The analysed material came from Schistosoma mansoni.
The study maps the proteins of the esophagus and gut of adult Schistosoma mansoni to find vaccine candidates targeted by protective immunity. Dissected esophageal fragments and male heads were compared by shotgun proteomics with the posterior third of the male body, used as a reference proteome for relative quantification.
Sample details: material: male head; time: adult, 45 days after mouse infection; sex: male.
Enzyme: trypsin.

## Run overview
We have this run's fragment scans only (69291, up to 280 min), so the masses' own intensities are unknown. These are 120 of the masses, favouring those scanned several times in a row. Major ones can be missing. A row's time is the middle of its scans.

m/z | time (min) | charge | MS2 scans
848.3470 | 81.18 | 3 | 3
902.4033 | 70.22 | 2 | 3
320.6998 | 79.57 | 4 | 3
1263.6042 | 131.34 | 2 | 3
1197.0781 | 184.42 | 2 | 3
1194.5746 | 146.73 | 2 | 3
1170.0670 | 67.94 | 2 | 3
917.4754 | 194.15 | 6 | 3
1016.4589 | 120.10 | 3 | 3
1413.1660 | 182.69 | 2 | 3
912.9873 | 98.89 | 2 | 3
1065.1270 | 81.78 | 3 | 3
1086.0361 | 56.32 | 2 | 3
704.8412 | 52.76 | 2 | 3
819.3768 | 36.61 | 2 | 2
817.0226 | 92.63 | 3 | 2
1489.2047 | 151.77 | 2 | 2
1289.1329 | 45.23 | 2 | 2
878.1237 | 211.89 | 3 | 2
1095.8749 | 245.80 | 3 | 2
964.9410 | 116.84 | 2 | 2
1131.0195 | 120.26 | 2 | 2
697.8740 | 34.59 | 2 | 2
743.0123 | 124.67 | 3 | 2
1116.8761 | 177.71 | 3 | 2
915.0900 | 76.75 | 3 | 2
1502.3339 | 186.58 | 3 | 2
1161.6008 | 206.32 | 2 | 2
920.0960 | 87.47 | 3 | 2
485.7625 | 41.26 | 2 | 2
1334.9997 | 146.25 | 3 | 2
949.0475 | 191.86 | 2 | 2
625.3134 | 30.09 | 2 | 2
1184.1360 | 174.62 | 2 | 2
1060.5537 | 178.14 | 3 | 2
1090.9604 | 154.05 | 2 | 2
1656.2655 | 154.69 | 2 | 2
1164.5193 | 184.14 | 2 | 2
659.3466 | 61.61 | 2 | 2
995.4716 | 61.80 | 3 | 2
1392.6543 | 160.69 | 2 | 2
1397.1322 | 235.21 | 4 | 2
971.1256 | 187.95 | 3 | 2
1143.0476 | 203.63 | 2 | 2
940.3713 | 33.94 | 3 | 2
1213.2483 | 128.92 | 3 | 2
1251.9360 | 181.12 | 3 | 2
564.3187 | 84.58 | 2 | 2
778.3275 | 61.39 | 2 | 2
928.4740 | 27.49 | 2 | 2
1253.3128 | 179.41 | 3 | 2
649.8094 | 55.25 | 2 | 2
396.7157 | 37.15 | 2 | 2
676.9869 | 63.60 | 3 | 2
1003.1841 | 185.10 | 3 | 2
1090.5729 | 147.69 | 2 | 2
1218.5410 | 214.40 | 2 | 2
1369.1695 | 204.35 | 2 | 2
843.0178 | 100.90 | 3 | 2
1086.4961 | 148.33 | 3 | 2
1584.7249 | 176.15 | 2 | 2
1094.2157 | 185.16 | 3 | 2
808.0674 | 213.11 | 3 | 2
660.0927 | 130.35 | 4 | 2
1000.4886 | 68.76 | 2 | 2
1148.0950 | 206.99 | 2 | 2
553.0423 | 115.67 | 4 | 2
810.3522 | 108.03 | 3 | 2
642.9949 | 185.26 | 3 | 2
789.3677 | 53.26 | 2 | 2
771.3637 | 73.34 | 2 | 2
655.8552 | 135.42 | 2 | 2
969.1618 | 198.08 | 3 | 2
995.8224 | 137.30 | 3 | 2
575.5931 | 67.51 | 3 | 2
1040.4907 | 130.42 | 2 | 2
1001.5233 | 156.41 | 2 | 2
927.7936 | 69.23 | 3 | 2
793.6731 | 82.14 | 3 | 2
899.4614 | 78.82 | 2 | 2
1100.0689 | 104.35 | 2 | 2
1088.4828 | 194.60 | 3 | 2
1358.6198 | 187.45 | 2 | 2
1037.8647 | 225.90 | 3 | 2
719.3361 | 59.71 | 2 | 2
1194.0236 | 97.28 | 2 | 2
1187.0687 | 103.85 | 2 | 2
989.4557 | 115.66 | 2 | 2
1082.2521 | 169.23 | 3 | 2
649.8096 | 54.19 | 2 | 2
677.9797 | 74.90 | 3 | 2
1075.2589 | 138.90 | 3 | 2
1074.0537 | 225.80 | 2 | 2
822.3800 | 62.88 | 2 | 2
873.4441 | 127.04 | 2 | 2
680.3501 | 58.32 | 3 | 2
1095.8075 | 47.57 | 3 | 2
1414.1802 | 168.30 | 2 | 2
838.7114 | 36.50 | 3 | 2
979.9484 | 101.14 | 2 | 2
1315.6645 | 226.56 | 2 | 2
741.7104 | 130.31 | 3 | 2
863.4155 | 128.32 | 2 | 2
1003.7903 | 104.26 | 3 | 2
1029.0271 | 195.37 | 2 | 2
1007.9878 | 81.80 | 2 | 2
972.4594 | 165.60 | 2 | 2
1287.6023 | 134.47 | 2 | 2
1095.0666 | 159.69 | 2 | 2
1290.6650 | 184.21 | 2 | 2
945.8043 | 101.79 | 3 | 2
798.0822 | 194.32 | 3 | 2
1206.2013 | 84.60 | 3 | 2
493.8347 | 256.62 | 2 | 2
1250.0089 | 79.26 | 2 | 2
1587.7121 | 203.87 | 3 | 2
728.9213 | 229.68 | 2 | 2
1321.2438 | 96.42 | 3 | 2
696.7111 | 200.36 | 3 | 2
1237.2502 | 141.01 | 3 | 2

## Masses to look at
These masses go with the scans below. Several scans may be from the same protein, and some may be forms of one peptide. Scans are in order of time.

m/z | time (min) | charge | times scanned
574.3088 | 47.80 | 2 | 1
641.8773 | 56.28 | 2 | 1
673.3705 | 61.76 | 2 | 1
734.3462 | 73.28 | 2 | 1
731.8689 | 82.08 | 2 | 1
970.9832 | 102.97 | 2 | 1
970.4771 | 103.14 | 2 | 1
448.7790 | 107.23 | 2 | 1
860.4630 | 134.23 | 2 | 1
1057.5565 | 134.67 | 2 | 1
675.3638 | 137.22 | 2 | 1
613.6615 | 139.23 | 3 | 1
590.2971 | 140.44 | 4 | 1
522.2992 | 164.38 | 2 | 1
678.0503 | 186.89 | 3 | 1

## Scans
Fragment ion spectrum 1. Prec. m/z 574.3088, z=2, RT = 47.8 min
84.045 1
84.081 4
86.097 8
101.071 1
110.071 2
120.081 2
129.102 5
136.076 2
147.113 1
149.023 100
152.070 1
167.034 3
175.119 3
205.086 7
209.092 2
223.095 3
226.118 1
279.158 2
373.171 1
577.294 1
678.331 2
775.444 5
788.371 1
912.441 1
Fragment annotation: {"175.119": "y1+ +R", "775.444": "y7+", "373.171": "b3+ +DKE", "226.118": "b2-H2O+", "84.045": "imm. E-H2O", "84.081": "imm. K-NH3", "86.097": "imm. L/I", "120.081": "imm. F"}
Putative IDs:
- DKEPGSFVIR - 0.60
From: SH2 domain-containing protein (A0A5K4F5P4), if the peptide is right

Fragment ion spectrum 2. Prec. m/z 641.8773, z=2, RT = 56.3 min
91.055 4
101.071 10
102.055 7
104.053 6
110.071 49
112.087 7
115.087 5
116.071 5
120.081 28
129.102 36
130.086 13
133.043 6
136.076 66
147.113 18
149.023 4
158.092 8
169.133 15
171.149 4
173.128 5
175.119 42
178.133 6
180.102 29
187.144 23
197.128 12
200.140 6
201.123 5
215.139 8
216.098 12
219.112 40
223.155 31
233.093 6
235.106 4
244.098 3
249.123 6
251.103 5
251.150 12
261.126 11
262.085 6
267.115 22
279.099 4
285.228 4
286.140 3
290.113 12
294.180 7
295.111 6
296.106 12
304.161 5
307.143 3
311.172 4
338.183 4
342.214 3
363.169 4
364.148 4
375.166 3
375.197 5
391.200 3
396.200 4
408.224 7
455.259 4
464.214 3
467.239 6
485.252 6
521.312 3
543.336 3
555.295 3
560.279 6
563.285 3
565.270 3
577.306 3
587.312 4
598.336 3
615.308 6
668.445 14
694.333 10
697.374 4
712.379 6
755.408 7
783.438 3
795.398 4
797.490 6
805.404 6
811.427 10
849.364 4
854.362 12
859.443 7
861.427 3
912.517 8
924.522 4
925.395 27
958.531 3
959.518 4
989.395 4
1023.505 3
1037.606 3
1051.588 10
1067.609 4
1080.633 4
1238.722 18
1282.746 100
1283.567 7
Fragment annotation: {"175.119": "y1+ +R", "668.445": "y6+", "797.490": "y7+ +E", "912.517": "y8+ +D", "215.139": "b2+ +TI", "615.308": "b5+ +RDE", "811.427": "b7+ +PV", "924.522": "b8+ +I", "1037.606": "b9+ +L", "158.092": "y1-NH3+", "342.214": "y3-NH3+", "1051.588": "y9-NH3+", "197.128": "b2-H2O+", "187.144": "a2+", "587.312": "a5+", "783.438": "a7+", "1282.746": "precursor+", "102.055": "imm. E", "112.087": "imm. R-NH3"}
Putative IDs:
- TIRDEPVILAR - 0.99
From: MICOS complex subunit (A0A3Q0KQA6)

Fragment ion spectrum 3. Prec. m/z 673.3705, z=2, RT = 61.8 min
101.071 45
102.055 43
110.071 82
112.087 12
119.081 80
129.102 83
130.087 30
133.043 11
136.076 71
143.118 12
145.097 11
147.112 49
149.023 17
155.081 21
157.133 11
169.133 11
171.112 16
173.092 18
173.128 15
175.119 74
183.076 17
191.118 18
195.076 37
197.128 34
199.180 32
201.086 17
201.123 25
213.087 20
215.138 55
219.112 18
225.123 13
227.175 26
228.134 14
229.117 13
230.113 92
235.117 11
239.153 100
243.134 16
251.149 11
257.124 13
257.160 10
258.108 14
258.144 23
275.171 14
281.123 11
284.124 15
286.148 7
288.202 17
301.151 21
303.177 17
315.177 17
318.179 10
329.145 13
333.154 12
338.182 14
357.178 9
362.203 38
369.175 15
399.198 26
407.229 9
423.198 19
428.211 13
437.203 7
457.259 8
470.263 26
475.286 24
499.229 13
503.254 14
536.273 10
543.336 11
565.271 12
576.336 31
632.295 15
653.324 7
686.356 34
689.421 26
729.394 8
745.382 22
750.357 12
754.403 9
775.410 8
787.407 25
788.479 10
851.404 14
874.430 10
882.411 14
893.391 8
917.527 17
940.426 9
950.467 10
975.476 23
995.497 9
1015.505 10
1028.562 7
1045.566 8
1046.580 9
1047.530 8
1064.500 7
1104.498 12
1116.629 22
Fragment annotation: {"147.112": "y1+ +K", "275.171": "y2+ +Q", "362.203": "y3+ +S", "475.286": "y4+ +L", "576.336": "y5+ +T", "689.421": "y6+ +L", "788.479": "y7+ +V", "917.527": "y8+ +E", "1116.629": "y10+ +AQ", "230.113": "b2+ +TQ", "301.151": "b3+ +A", "129.102": "y1-H2O+", "130.087": "y1-NH3+", "257.160": "y2-H2O+", "258.144": "y2-NH3+", "1028.562": "y9-NH3+", "213.087": "b2-NH3+", "284.124": "b3-NH3+", "329.145": "AQE internal", "357.178": "QEV internal", "428.211": "AQEV internal", "470.263": "QEVL internal", "101.071": "imm. Q", "102.055": "imm. E"}
Putative IDs:
- TQAQEVLTLSQK - 0.99
From: MICOS complex subunit (A0A3Q0KQA6)

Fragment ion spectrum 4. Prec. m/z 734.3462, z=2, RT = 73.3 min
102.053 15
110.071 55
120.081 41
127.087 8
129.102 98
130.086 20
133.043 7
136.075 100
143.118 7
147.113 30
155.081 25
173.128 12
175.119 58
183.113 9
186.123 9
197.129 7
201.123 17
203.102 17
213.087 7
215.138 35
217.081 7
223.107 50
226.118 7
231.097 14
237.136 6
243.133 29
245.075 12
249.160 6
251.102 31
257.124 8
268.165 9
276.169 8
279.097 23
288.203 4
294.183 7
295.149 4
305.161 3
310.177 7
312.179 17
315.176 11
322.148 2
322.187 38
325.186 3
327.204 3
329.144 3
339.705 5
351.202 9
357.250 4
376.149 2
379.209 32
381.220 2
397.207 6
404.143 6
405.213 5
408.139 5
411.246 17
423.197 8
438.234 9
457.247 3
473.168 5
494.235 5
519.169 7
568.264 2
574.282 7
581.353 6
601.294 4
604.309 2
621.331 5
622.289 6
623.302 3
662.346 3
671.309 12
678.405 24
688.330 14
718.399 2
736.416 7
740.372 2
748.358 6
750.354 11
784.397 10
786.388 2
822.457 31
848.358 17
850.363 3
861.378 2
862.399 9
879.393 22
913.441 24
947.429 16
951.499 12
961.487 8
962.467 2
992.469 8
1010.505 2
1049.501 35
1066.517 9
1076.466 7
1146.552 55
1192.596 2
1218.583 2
Fragment annotation: {"175.119": "y1+ +R", "322.187": "y2+ +F", "379.209": "y3+ +G", "494.235": "y4+ +D", "622.289": "y5+ +Q", "750.354": "y6+ +Q", "879.393": "y7+ +E", "992.469": "y8+ +L", "1049.501": "y9+ +G", "1146.552": "y10+ +P", "251.102": "b2+ +SY", "305.161": "y2-NH3+", "861.378": "y7-H2O+", "223.107": "a2+", "226.118": "APG internal", "268.165": "PGL internal", "397.207": "PGLE internal", "102.053": "imm. E", "120.081": "imm. F", "136.075": "imm. Y"}
Putative IDs:
- SYAPGLEQQDGFR - 0.99
From: SH2 domain-containing protein (A0A5K4F5P4)

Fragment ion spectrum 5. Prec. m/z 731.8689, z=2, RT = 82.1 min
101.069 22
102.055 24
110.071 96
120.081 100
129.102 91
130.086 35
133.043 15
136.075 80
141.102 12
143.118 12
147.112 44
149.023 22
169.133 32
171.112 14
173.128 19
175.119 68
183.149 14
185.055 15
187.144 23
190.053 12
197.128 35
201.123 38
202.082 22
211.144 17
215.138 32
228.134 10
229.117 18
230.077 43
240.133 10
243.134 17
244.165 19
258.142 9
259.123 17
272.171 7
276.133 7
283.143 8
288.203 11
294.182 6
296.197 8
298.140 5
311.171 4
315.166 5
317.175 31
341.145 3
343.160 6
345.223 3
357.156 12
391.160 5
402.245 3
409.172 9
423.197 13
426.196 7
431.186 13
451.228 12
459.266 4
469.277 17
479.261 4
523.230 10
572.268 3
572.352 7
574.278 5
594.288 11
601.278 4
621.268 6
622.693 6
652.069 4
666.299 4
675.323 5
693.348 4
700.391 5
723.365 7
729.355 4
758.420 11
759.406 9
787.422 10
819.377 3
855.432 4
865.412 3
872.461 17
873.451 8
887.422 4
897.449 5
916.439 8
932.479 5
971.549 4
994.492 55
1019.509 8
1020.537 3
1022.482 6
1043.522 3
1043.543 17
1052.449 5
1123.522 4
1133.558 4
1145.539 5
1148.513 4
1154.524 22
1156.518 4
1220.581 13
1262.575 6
Fragment annotation: {"175.119": "y1+ +R", "345.223": "y3+ +AV", "459.266": "y4+ +N", "572.352": "y5+ +L", "758.420": "y7+ +GE", "872.461": "y8+ +N", "1019.509": "y9+ +F", "1133.558": "y10+ +N", "1220.581": "y11+ +S", "675.323": "y12++ +E", "243.134": "b2+ +LE", "855.432": "y8-NH3+", "426.196": "b4-H2O+", "215.138": "a2+", "723.365": "precursor-NH3++", "102.055": "imm. E", "120.081": "imm. F"}
Putative IDs:
- LESNFNGELNAVR - 0.99
From: TBC1 domain family member 15, putative (G4LYQ6)

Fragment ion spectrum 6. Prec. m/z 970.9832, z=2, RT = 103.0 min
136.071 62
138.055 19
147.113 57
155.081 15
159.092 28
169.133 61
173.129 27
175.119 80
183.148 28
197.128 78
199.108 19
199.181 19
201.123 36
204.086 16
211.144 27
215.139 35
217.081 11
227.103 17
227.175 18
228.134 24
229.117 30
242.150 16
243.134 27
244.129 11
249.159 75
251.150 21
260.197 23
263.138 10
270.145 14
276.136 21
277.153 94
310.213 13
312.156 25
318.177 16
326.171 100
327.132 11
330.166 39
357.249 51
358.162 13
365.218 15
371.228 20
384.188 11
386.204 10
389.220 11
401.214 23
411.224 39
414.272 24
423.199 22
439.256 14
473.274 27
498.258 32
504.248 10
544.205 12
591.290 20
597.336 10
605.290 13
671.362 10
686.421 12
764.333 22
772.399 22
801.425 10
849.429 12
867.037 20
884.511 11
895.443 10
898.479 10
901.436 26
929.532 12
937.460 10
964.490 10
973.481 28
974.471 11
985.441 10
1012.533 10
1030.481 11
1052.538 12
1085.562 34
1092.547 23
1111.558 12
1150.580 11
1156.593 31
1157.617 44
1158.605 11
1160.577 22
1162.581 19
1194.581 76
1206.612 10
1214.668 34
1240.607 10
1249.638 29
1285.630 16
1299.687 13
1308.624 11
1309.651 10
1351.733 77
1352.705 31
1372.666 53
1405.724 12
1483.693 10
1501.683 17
Fragment annotation: {"147.113": "y1+ +K", "318.177": "y3+ +GN", "591.290": "y5+ +C[+57.0215]I", "1194.581": "y10+", "276.136": "b2+ +M[+15.9949]K", "389.220": "b3+ +L", "504.248": "b4+ +D", "244.129": "y2-NH3+"}
Putative IDs:
- M[+15.9949]KLDELPIYTEC[+57.0215]IGNK selected as M+1 - 0.55
From: MICOS complex subunit (A0A3Q0KQA6), if the peptide is right

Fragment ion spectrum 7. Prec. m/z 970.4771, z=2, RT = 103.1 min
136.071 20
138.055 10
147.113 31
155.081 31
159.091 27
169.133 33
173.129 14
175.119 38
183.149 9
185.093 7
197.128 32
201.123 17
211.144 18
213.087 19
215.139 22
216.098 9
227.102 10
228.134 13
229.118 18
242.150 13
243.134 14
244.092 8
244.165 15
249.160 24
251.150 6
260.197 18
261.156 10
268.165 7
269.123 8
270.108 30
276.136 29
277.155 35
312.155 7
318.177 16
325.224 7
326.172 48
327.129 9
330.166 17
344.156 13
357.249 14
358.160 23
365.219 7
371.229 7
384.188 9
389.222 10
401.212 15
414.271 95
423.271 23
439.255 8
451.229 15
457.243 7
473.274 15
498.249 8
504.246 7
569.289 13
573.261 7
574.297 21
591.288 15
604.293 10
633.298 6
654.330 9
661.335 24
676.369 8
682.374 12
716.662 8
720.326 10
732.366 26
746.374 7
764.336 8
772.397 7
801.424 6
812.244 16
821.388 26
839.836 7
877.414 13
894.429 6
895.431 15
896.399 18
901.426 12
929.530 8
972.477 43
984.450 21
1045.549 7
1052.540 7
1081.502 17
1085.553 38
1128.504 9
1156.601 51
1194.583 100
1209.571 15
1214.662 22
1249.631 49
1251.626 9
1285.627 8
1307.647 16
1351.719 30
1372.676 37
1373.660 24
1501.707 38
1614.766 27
Fragment annotation: {"147.113": "y1+ +K", "261.156": "y2+ +N", "318.177": "y3+ +G", "591.288": "y5+ +C[+57.0215]I", "720.326": "y6+ +E", "821.388": "y7+ +T", "984.450": "y8+ +Y", "1194.583": "y10+ +PI", "1307.647": "y11+ +L", "654.330": "y11++", "276.136": "b2+ +M[+15.9949]K", "389.222": "b3+ +L", "504.246": "b4+ +D", "633.298": "b5+ +E", "746.374": "b6+ +L", "325.224": "b3-CH4SO+", "569.289": "b5-CH4SO+", "682.374": "b6-CH4SO+"}
Putative IDs:
- M[+15.9949]KLDELPIYTEC[+57.0215]IGNK - 0.99
From: MICOS complex subunit (A0A3Q0KQA6)

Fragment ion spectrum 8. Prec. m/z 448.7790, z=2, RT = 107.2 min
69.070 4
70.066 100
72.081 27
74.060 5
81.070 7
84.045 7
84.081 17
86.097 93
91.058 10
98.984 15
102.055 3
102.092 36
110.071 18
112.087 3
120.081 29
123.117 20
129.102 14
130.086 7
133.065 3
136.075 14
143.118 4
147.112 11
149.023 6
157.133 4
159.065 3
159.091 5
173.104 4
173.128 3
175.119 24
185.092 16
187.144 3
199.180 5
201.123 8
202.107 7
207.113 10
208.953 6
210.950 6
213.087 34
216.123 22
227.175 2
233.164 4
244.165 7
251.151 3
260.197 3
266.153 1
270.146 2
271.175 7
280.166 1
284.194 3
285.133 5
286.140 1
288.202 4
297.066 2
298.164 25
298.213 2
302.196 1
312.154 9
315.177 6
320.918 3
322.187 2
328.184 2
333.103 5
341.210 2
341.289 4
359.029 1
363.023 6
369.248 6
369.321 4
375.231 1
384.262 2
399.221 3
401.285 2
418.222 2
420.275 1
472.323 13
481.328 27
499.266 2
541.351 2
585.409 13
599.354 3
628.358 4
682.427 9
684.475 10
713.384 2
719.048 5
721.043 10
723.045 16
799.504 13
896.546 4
Fragment annotation: {"175.119": "y1+ +R", "288.202": "y2+ +L", "401.285": "y3+ +L", "472.323": "y4+ +A", "585.409": "y5+ +I", "684.475": "y6+ +V", "799.504": "y7+ +D", "213.087": "b2+ +PD", "312.154": "b3+ +V", "271.175": "y2-NH3+", "384.262": "y3-NH3+", "185.092": "a2+", "199.180": "LL-CO internal", "227.175": "LL internal", "284.194": "VIA internal", "298.213": "IAL internal", "328.184": "DVI internal", "399.221": "DVIA internal", "70.066": "imm. P", "72.081": "imm. V", "86.097": "imm. L/I", "112.087": "imm. R-NH3"}
Putative IDs:
- PDVIALLR - 0.99
From: SH2 domain-containing protein (A0A5K4F5P4)

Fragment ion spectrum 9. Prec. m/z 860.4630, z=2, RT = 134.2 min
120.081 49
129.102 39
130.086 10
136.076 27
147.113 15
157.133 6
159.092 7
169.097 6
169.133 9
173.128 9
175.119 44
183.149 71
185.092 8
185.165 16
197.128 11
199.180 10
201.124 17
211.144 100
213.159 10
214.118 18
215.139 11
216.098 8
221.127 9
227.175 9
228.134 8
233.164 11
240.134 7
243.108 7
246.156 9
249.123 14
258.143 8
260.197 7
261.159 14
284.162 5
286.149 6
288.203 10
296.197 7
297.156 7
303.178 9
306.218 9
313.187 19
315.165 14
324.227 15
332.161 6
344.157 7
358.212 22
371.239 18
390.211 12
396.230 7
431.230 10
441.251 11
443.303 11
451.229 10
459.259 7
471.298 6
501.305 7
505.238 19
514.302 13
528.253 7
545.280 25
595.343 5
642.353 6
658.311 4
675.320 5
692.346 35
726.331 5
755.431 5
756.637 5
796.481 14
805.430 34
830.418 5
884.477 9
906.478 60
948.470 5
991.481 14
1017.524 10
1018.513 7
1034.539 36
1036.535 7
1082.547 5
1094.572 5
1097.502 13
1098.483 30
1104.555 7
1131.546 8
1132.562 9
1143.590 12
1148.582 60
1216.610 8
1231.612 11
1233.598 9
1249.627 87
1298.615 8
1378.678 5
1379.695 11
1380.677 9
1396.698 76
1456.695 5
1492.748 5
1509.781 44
Fragment annotation: {"175.119": "y1+ +R", "303.178": "y2+ +Q", "431.230": "y3+ +Q", "545.280": "y4+ +N", "692.346": "y5+ +F", "805.430": "y6+ +L", "906.478": "y7+ +T", "1034.539": "y8+ +Q", "1148.582": "y9+ +N", "1249.627": "y10+ +T", "1396.698": "y11+ +F", "1509.781": "y12+ +L", "211.144": "b2+ +LP", "324.227": "b3+ +L", "471.298": "b4+ +F", "286.149": "y2-NH3+", "528.253": "y4-NH3+", "675.320": "y5-NH3+", "1131.546": "y9-NH3+", "1231.612": "y10-H2O+", "1378.678": "y11-H2O+", "1492.748": "y12-NH3+", "306.218": "b3-H2O+", "183.149": "a2+", "443.303": "a4+", "197.128": "TL-H2O internal", "215.139": "TL internal", "216.098": "TN internal", "221.127": "FT-CO internal", "233.164": "LF-CO internal", "243.108": "NQ internal", "249.123": "FT internal", "261.159": "LF internal", "344.157": "TNQ internal", "358.212": "PLF internal", "459.259": "PLFT internal", "120.081": "imm. F"}
Putative IDs:
- LPLFTNQTLFNQQR - 0.99
From: SH2 domain-containing protein (A0A5K4F5P4)

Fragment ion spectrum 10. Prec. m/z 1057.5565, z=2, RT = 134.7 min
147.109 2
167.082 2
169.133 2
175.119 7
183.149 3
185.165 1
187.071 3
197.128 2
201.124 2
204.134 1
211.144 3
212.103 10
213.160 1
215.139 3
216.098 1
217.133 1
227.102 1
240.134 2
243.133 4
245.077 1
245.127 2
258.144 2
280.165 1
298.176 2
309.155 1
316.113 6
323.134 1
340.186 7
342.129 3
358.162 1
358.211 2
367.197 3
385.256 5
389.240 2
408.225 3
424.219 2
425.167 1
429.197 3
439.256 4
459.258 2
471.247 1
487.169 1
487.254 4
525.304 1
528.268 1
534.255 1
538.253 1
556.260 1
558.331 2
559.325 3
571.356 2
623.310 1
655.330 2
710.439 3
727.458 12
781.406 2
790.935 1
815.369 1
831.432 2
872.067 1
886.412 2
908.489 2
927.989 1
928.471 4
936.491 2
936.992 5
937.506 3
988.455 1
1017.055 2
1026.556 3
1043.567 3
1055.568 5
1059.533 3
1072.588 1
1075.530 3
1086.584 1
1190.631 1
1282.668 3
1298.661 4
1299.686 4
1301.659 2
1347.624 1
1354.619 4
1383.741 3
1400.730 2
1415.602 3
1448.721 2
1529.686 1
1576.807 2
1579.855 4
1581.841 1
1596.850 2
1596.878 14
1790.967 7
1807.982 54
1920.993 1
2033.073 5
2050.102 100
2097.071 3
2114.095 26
Fragment annotation: {"175.119": "y1+ +R", "385.256": "y3+ +PI", "727.458": "y6+ +SVR", "936.491": "y16++", "243.133": "b2+ +LE", "340.186": "b3+ +P", "1072.588": "y9-CH4SO+", "1596.878": "y14-CH4SO+", "1807.982": "y16-CH4SO+", "534.255": "b5-NH3+", "215.139": "a2+", "2114.095": "precursor+"}
Putative IDs:
- LEPNPVTNIFM[+15.9949]DSVRPIR - 0.90
From: MICOS complex subunit (A0A3Q0KQA6)

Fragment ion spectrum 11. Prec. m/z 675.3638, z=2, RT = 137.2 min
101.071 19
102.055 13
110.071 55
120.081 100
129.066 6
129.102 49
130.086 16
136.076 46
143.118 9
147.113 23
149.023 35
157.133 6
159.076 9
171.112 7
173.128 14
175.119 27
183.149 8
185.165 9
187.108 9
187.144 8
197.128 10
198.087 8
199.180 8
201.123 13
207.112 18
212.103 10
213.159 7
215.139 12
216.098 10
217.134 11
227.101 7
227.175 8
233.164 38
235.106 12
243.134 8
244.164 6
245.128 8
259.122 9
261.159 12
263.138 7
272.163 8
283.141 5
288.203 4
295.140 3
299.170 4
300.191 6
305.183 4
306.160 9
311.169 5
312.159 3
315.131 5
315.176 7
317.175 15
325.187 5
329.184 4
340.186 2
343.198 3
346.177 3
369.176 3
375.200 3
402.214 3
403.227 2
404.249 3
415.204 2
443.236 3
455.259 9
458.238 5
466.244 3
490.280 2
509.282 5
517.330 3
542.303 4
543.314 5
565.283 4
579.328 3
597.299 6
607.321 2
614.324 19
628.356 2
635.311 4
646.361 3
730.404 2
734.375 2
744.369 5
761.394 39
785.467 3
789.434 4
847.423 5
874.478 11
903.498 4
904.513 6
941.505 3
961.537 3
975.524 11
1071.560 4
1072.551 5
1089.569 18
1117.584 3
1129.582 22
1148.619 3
Fragment annotation: {"403.227": "y3+ +LRD", "614.324": "y5+ +PN", "761.394": "y6+ +F", "874.478": "y7+ +I", "975.524": "y8+ +T", "1089.569": "y9+ +N", "261.159": "b2+ +FI", "375.200": "b3+ +N", "597.299": "y5-NH3+", "744.369": "y6-NH3+", "1071.560": "y9-H2O+", "1072.551": "y9-NH3+", "458.238": "b4-H2O+", "233.164": "a2+", "311.169": "INT-H2O internal", "325.187": "PNL internal", "329.184": "INT internal", "120.081": "imm. F"}
Putative IDs:
- FINTIFPNLRD - 0.99
From: SH2 domain-containing protein (A0A5K4F5P4)
Further peaks fit a co-eluting peptide: SALAIASFHPSC[+57.0215]PVVAIMR, 3+, precursor 676.36. Ions: b2+ 159.076, y1+ 175.119, y2+ 306.160, b4+ 343.198, y4+ 490.280, y7+ 785.467, y10+ 1129.582

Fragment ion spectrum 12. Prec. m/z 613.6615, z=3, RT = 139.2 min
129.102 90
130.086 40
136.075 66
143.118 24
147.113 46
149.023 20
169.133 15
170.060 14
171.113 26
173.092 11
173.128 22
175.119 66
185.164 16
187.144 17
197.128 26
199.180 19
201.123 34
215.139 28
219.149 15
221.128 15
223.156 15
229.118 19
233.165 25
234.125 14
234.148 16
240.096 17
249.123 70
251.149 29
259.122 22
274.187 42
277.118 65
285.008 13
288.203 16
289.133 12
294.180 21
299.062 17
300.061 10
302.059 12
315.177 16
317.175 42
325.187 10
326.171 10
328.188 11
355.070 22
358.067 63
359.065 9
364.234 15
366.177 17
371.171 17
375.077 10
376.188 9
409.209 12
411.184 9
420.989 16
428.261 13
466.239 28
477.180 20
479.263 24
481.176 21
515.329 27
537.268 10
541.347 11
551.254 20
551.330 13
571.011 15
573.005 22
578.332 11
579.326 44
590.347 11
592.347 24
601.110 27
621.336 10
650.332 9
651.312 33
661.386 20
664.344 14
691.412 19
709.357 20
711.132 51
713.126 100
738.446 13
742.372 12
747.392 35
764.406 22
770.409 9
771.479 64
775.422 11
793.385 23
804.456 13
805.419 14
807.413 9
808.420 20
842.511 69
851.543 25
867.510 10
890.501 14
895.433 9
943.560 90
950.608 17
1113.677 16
Fragment annotation: {"175.119": "y1+ +R", "274.187": "y2+ +V", "747.392": "y7+", "651.312": "b7+", "764.406": "b8+ +L"}
Putative IDs:
- KGGSSSFLQSLSSLADVR - 0.90
From: TBC1 domain family member 15, putative (G4LYQ6)

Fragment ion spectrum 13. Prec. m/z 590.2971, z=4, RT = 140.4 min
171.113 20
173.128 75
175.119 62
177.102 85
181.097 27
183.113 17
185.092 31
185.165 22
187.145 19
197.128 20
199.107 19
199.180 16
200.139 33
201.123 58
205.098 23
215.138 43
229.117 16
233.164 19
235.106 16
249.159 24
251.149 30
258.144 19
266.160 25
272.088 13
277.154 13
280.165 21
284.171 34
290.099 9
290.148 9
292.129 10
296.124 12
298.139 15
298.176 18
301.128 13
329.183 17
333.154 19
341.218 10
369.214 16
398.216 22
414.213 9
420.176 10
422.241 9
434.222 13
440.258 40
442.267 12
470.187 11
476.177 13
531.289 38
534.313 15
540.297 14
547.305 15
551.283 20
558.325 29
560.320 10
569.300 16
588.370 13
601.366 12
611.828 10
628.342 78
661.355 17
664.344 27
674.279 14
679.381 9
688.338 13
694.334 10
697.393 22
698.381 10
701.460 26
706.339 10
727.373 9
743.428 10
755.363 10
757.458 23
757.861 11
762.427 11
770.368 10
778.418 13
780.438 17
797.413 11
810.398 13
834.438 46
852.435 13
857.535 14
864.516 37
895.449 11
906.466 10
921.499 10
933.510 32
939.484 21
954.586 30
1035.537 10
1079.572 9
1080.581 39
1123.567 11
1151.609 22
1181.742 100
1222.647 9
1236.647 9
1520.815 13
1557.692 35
Fragment annotation: {"284.171": "y2+ +HK", "534.313": "y4+ +HI", "834.438": "y6+ +HY", "933.510": "y7+ +V", "1080.581": "y8+ +F", "1151.609": "y9+ +A", "1222.647": "y10+ +A", "611.828": "y10++", "205.098": "b2+ +GF", "292.129": "b3+ +S", "266.160": "y2-H2O+", "476.177": "b5-H2O+", "674.279": "b7-H2O+", "177.102": "a2+"}
Putative IDs:
- GFSSDPTFPSLAAFVHYHIHK - 0.90
From: SH2 domain-containing protein (A0A5K4F5P4)

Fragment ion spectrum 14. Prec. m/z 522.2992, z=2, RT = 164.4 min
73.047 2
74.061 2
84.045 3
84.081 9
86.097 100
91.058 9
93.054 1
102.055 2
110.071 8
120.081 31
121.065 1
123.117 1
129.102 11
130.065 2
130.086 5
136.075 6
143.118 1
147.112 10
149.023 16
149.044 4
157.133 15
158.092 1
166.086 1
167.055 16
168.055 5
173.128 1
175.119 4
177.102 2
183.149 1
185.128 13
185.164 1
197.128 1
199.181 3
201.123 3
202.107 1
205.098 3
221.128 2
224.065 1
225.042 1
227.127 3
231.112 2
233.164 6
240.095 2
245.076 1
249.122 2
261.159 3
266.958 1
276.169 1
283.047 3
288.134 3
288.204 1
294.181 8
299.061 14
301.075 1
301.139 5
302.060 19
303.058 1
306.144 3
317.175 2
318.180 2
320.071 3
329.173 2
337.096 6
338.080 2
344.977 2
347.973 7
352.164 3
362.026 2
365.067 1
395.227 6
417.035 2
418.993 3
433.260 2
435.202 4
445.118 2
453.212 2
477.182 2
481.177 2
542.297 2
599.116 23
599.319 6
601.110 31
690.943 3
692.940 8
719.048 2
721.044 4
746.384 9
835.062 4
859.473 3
Fragment annotation: {"147.112": "y1+ +K", "294.181": "y2+ +F", "395.227": "y3+ +T", "542.297": "y4+ +F", "599.319": "y5+ +G", "746.384": "y6+ +F", "859.473": "y7+ +I", "185.128": "b2+ +IA", "129.102": "y1-H2O+", "130.086": "y1-NH3+", "276.169": "y2-H2O+", "157.133": "a2+", "288.134": "GFT-H2O internal", "306.144": "GFT internal", "318.180": "IFG internal", "352.164": "FGF internal", "453.212": "FGFT internal", "74.061": "imm. T", "84.081": "imm. K-NH3", "86.097": "imm. L/I", "120.081": "imm. F"}
Putative IDs:
- IAIFGFTFK - 0.99
From: UDP-glucose 6-dehydrogenase (G4VFD1)

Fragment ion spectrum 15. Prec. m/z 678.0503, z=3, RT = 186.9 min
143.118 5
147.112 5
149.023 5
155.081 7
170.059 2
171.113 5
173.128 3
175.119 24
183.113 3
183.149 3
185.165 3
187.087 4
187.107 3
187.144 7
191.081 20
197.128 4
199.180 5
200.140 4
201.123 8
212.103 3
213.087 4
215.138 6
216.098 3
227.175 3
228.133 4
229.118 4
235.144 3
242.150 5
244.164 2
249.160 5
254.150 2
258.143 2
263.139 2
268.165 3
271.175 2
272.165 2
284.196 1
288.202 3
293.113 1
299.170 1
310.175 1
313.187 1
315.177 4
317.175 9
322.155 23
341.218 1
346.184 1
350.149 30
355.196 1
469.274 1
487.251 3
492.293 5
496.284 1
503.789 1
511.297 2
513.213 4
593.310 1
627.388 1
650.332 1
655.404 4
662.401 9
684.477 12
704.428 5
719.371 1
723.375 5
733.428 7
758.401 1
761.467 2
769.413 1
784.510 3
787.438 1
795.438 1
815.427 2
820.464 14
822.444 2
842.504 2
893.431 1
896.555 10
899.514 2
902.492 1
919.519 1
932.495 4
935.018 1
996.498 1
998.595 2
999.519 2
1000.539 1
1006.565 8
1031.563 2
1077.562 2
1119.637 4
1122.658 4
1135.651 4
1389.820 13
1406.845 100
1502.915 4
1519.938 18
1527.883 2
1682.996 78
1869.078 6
Relative to scan 8, the neutral mass is about 1135.59 Da heavier. Recurring here: scan 8's y1+, y2+ and y6+.
Fragment annotation: {"175.119": "y1+ +R", "288.202": "y2+ +L", "684.477": "y6+", "896.555": "y8+ +PD", "655.404": "y12++", "1406.845": "y13+ +P", "1519.938": "y14+ +L", "1682.996": "y15+ +Y", "1869.078": "y16+ +W", "350.149": "b2+ +YW", "513.213": "b3+ +Y", "271.175": "y2-NH3+", "1122.658": "y10-NH3+", "1389.820": "y13-NH3+", "1502.915": "y14-NH3+", "322.155": "a2+", "143.118": "GI-CO internal", "155.081": "PG internal", "171.113": "GI internal", "173.128": "IS-CO internal", "183.113": "IS-H2O internal", "199.180": "LL-CO internal", "201.123": "IS internal", "213.087": "PD internal", "227.175": "LL internal", "258.143": "GIS internal", "268.165": "LPG internal", "284.196": "VIA internal", "355.196": "PGIS internal", "511.297": "PGISR internal"}
Putative IDs:
- YWYLPGISRPDVIALLR - 0.99
From: SH2 domain-containing protein (A0A5K4F5P4)

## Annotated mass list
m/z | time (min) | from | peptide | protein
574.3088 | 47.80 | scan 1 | DKEPGSFVIR (uncertain) | SH2 domain-containing protein (A0A5K4F5P4), if the peptide is right
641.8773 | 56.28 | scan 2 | TIRDEPVILAR | MICOS complex subunit (A0A3Q0KQA6)
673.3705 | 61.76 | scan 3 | TQAQEVLTLSQK | MICOS complex subunit (A0A3Q0KQA6)
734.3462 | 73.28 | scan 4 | SYAPGLEQQDGFR | SH2 domain-containing protein (A0A5K4F5P4)
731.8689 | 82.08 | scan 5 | LESNFNGELNAVR | TBC1 domain family member 15, putative (G4LYQ6)
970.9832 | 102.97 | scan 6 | M[+15.9949]KLDELPIYTEC[+57.0215]IGNK selected as M+1 (uncertain) | MICOS complex subunit (A0A3Q0KQA6), if the peptide is right
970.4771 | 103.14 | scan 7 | M[+15.9949]KLDELPIYTEC[+57.0215]IGNK | MICOS complex subunit (A0A3Q0KQA6)
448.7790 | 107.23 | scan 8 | PDVIALLR | SH2 domain-containing protein (A0A5K4F5P4)
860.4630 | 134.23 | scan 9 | LPLFTNQTLFNQQR | SH2 domain-containing protein (A0A5K4F5P4)
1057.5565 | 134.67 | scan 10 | LEPNPVTNIFM[+15.9949]DSVRPIR | MICOS complex subunit (A0A3Q0KQA6)
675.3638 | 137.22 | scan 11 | FINTIFPNLRD | SH2 domain-containing protein (A0A5K4F5P4)
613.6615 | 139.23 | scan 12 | KGGSSSFLQSLSSLADVR | TBC1 domain family member 15, putative (G4LYQ6)
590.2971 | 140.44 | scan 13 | GFSSDPTFPSLAAFVHYHIHK | SH2 domain-containing protein (A0A5K4F5P4)
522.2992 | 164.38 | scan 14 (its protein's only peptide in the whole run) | IAIFGFTFK | UDP-glucose 6-dehydrogenase (G4VFD1) (rests on one peptide)
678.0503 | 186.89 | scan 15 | YWYLPGISRPDVIALLR | SH2 domain-containing protein (A0A5K4F5P4)

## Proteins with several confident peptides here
- Scans 2, 3, 7 and 10: 4 peptides of MICOS complex subunit (A0A3Q0KQA6). These scans cover residues 1-16, 23-52 and 71-81 of its 148 residues. Scan 6 may belong here too.
- Scans 4, 8, 9, 11, 13 and 15: 6 peptides of SH2 domain-containing protein (A0A5K4F5P4). These scans cover residues 594-606, 686-702, 768-788, 798-811 and 973-983 of its 983 residues. Scan 1 may belong here too.
- Scans 5 and 12: 2 peptides of TBC1 domain family member 15, putative (G4LYQ6). These scans cover residues 106-123 and 433-445 of its 650 residues.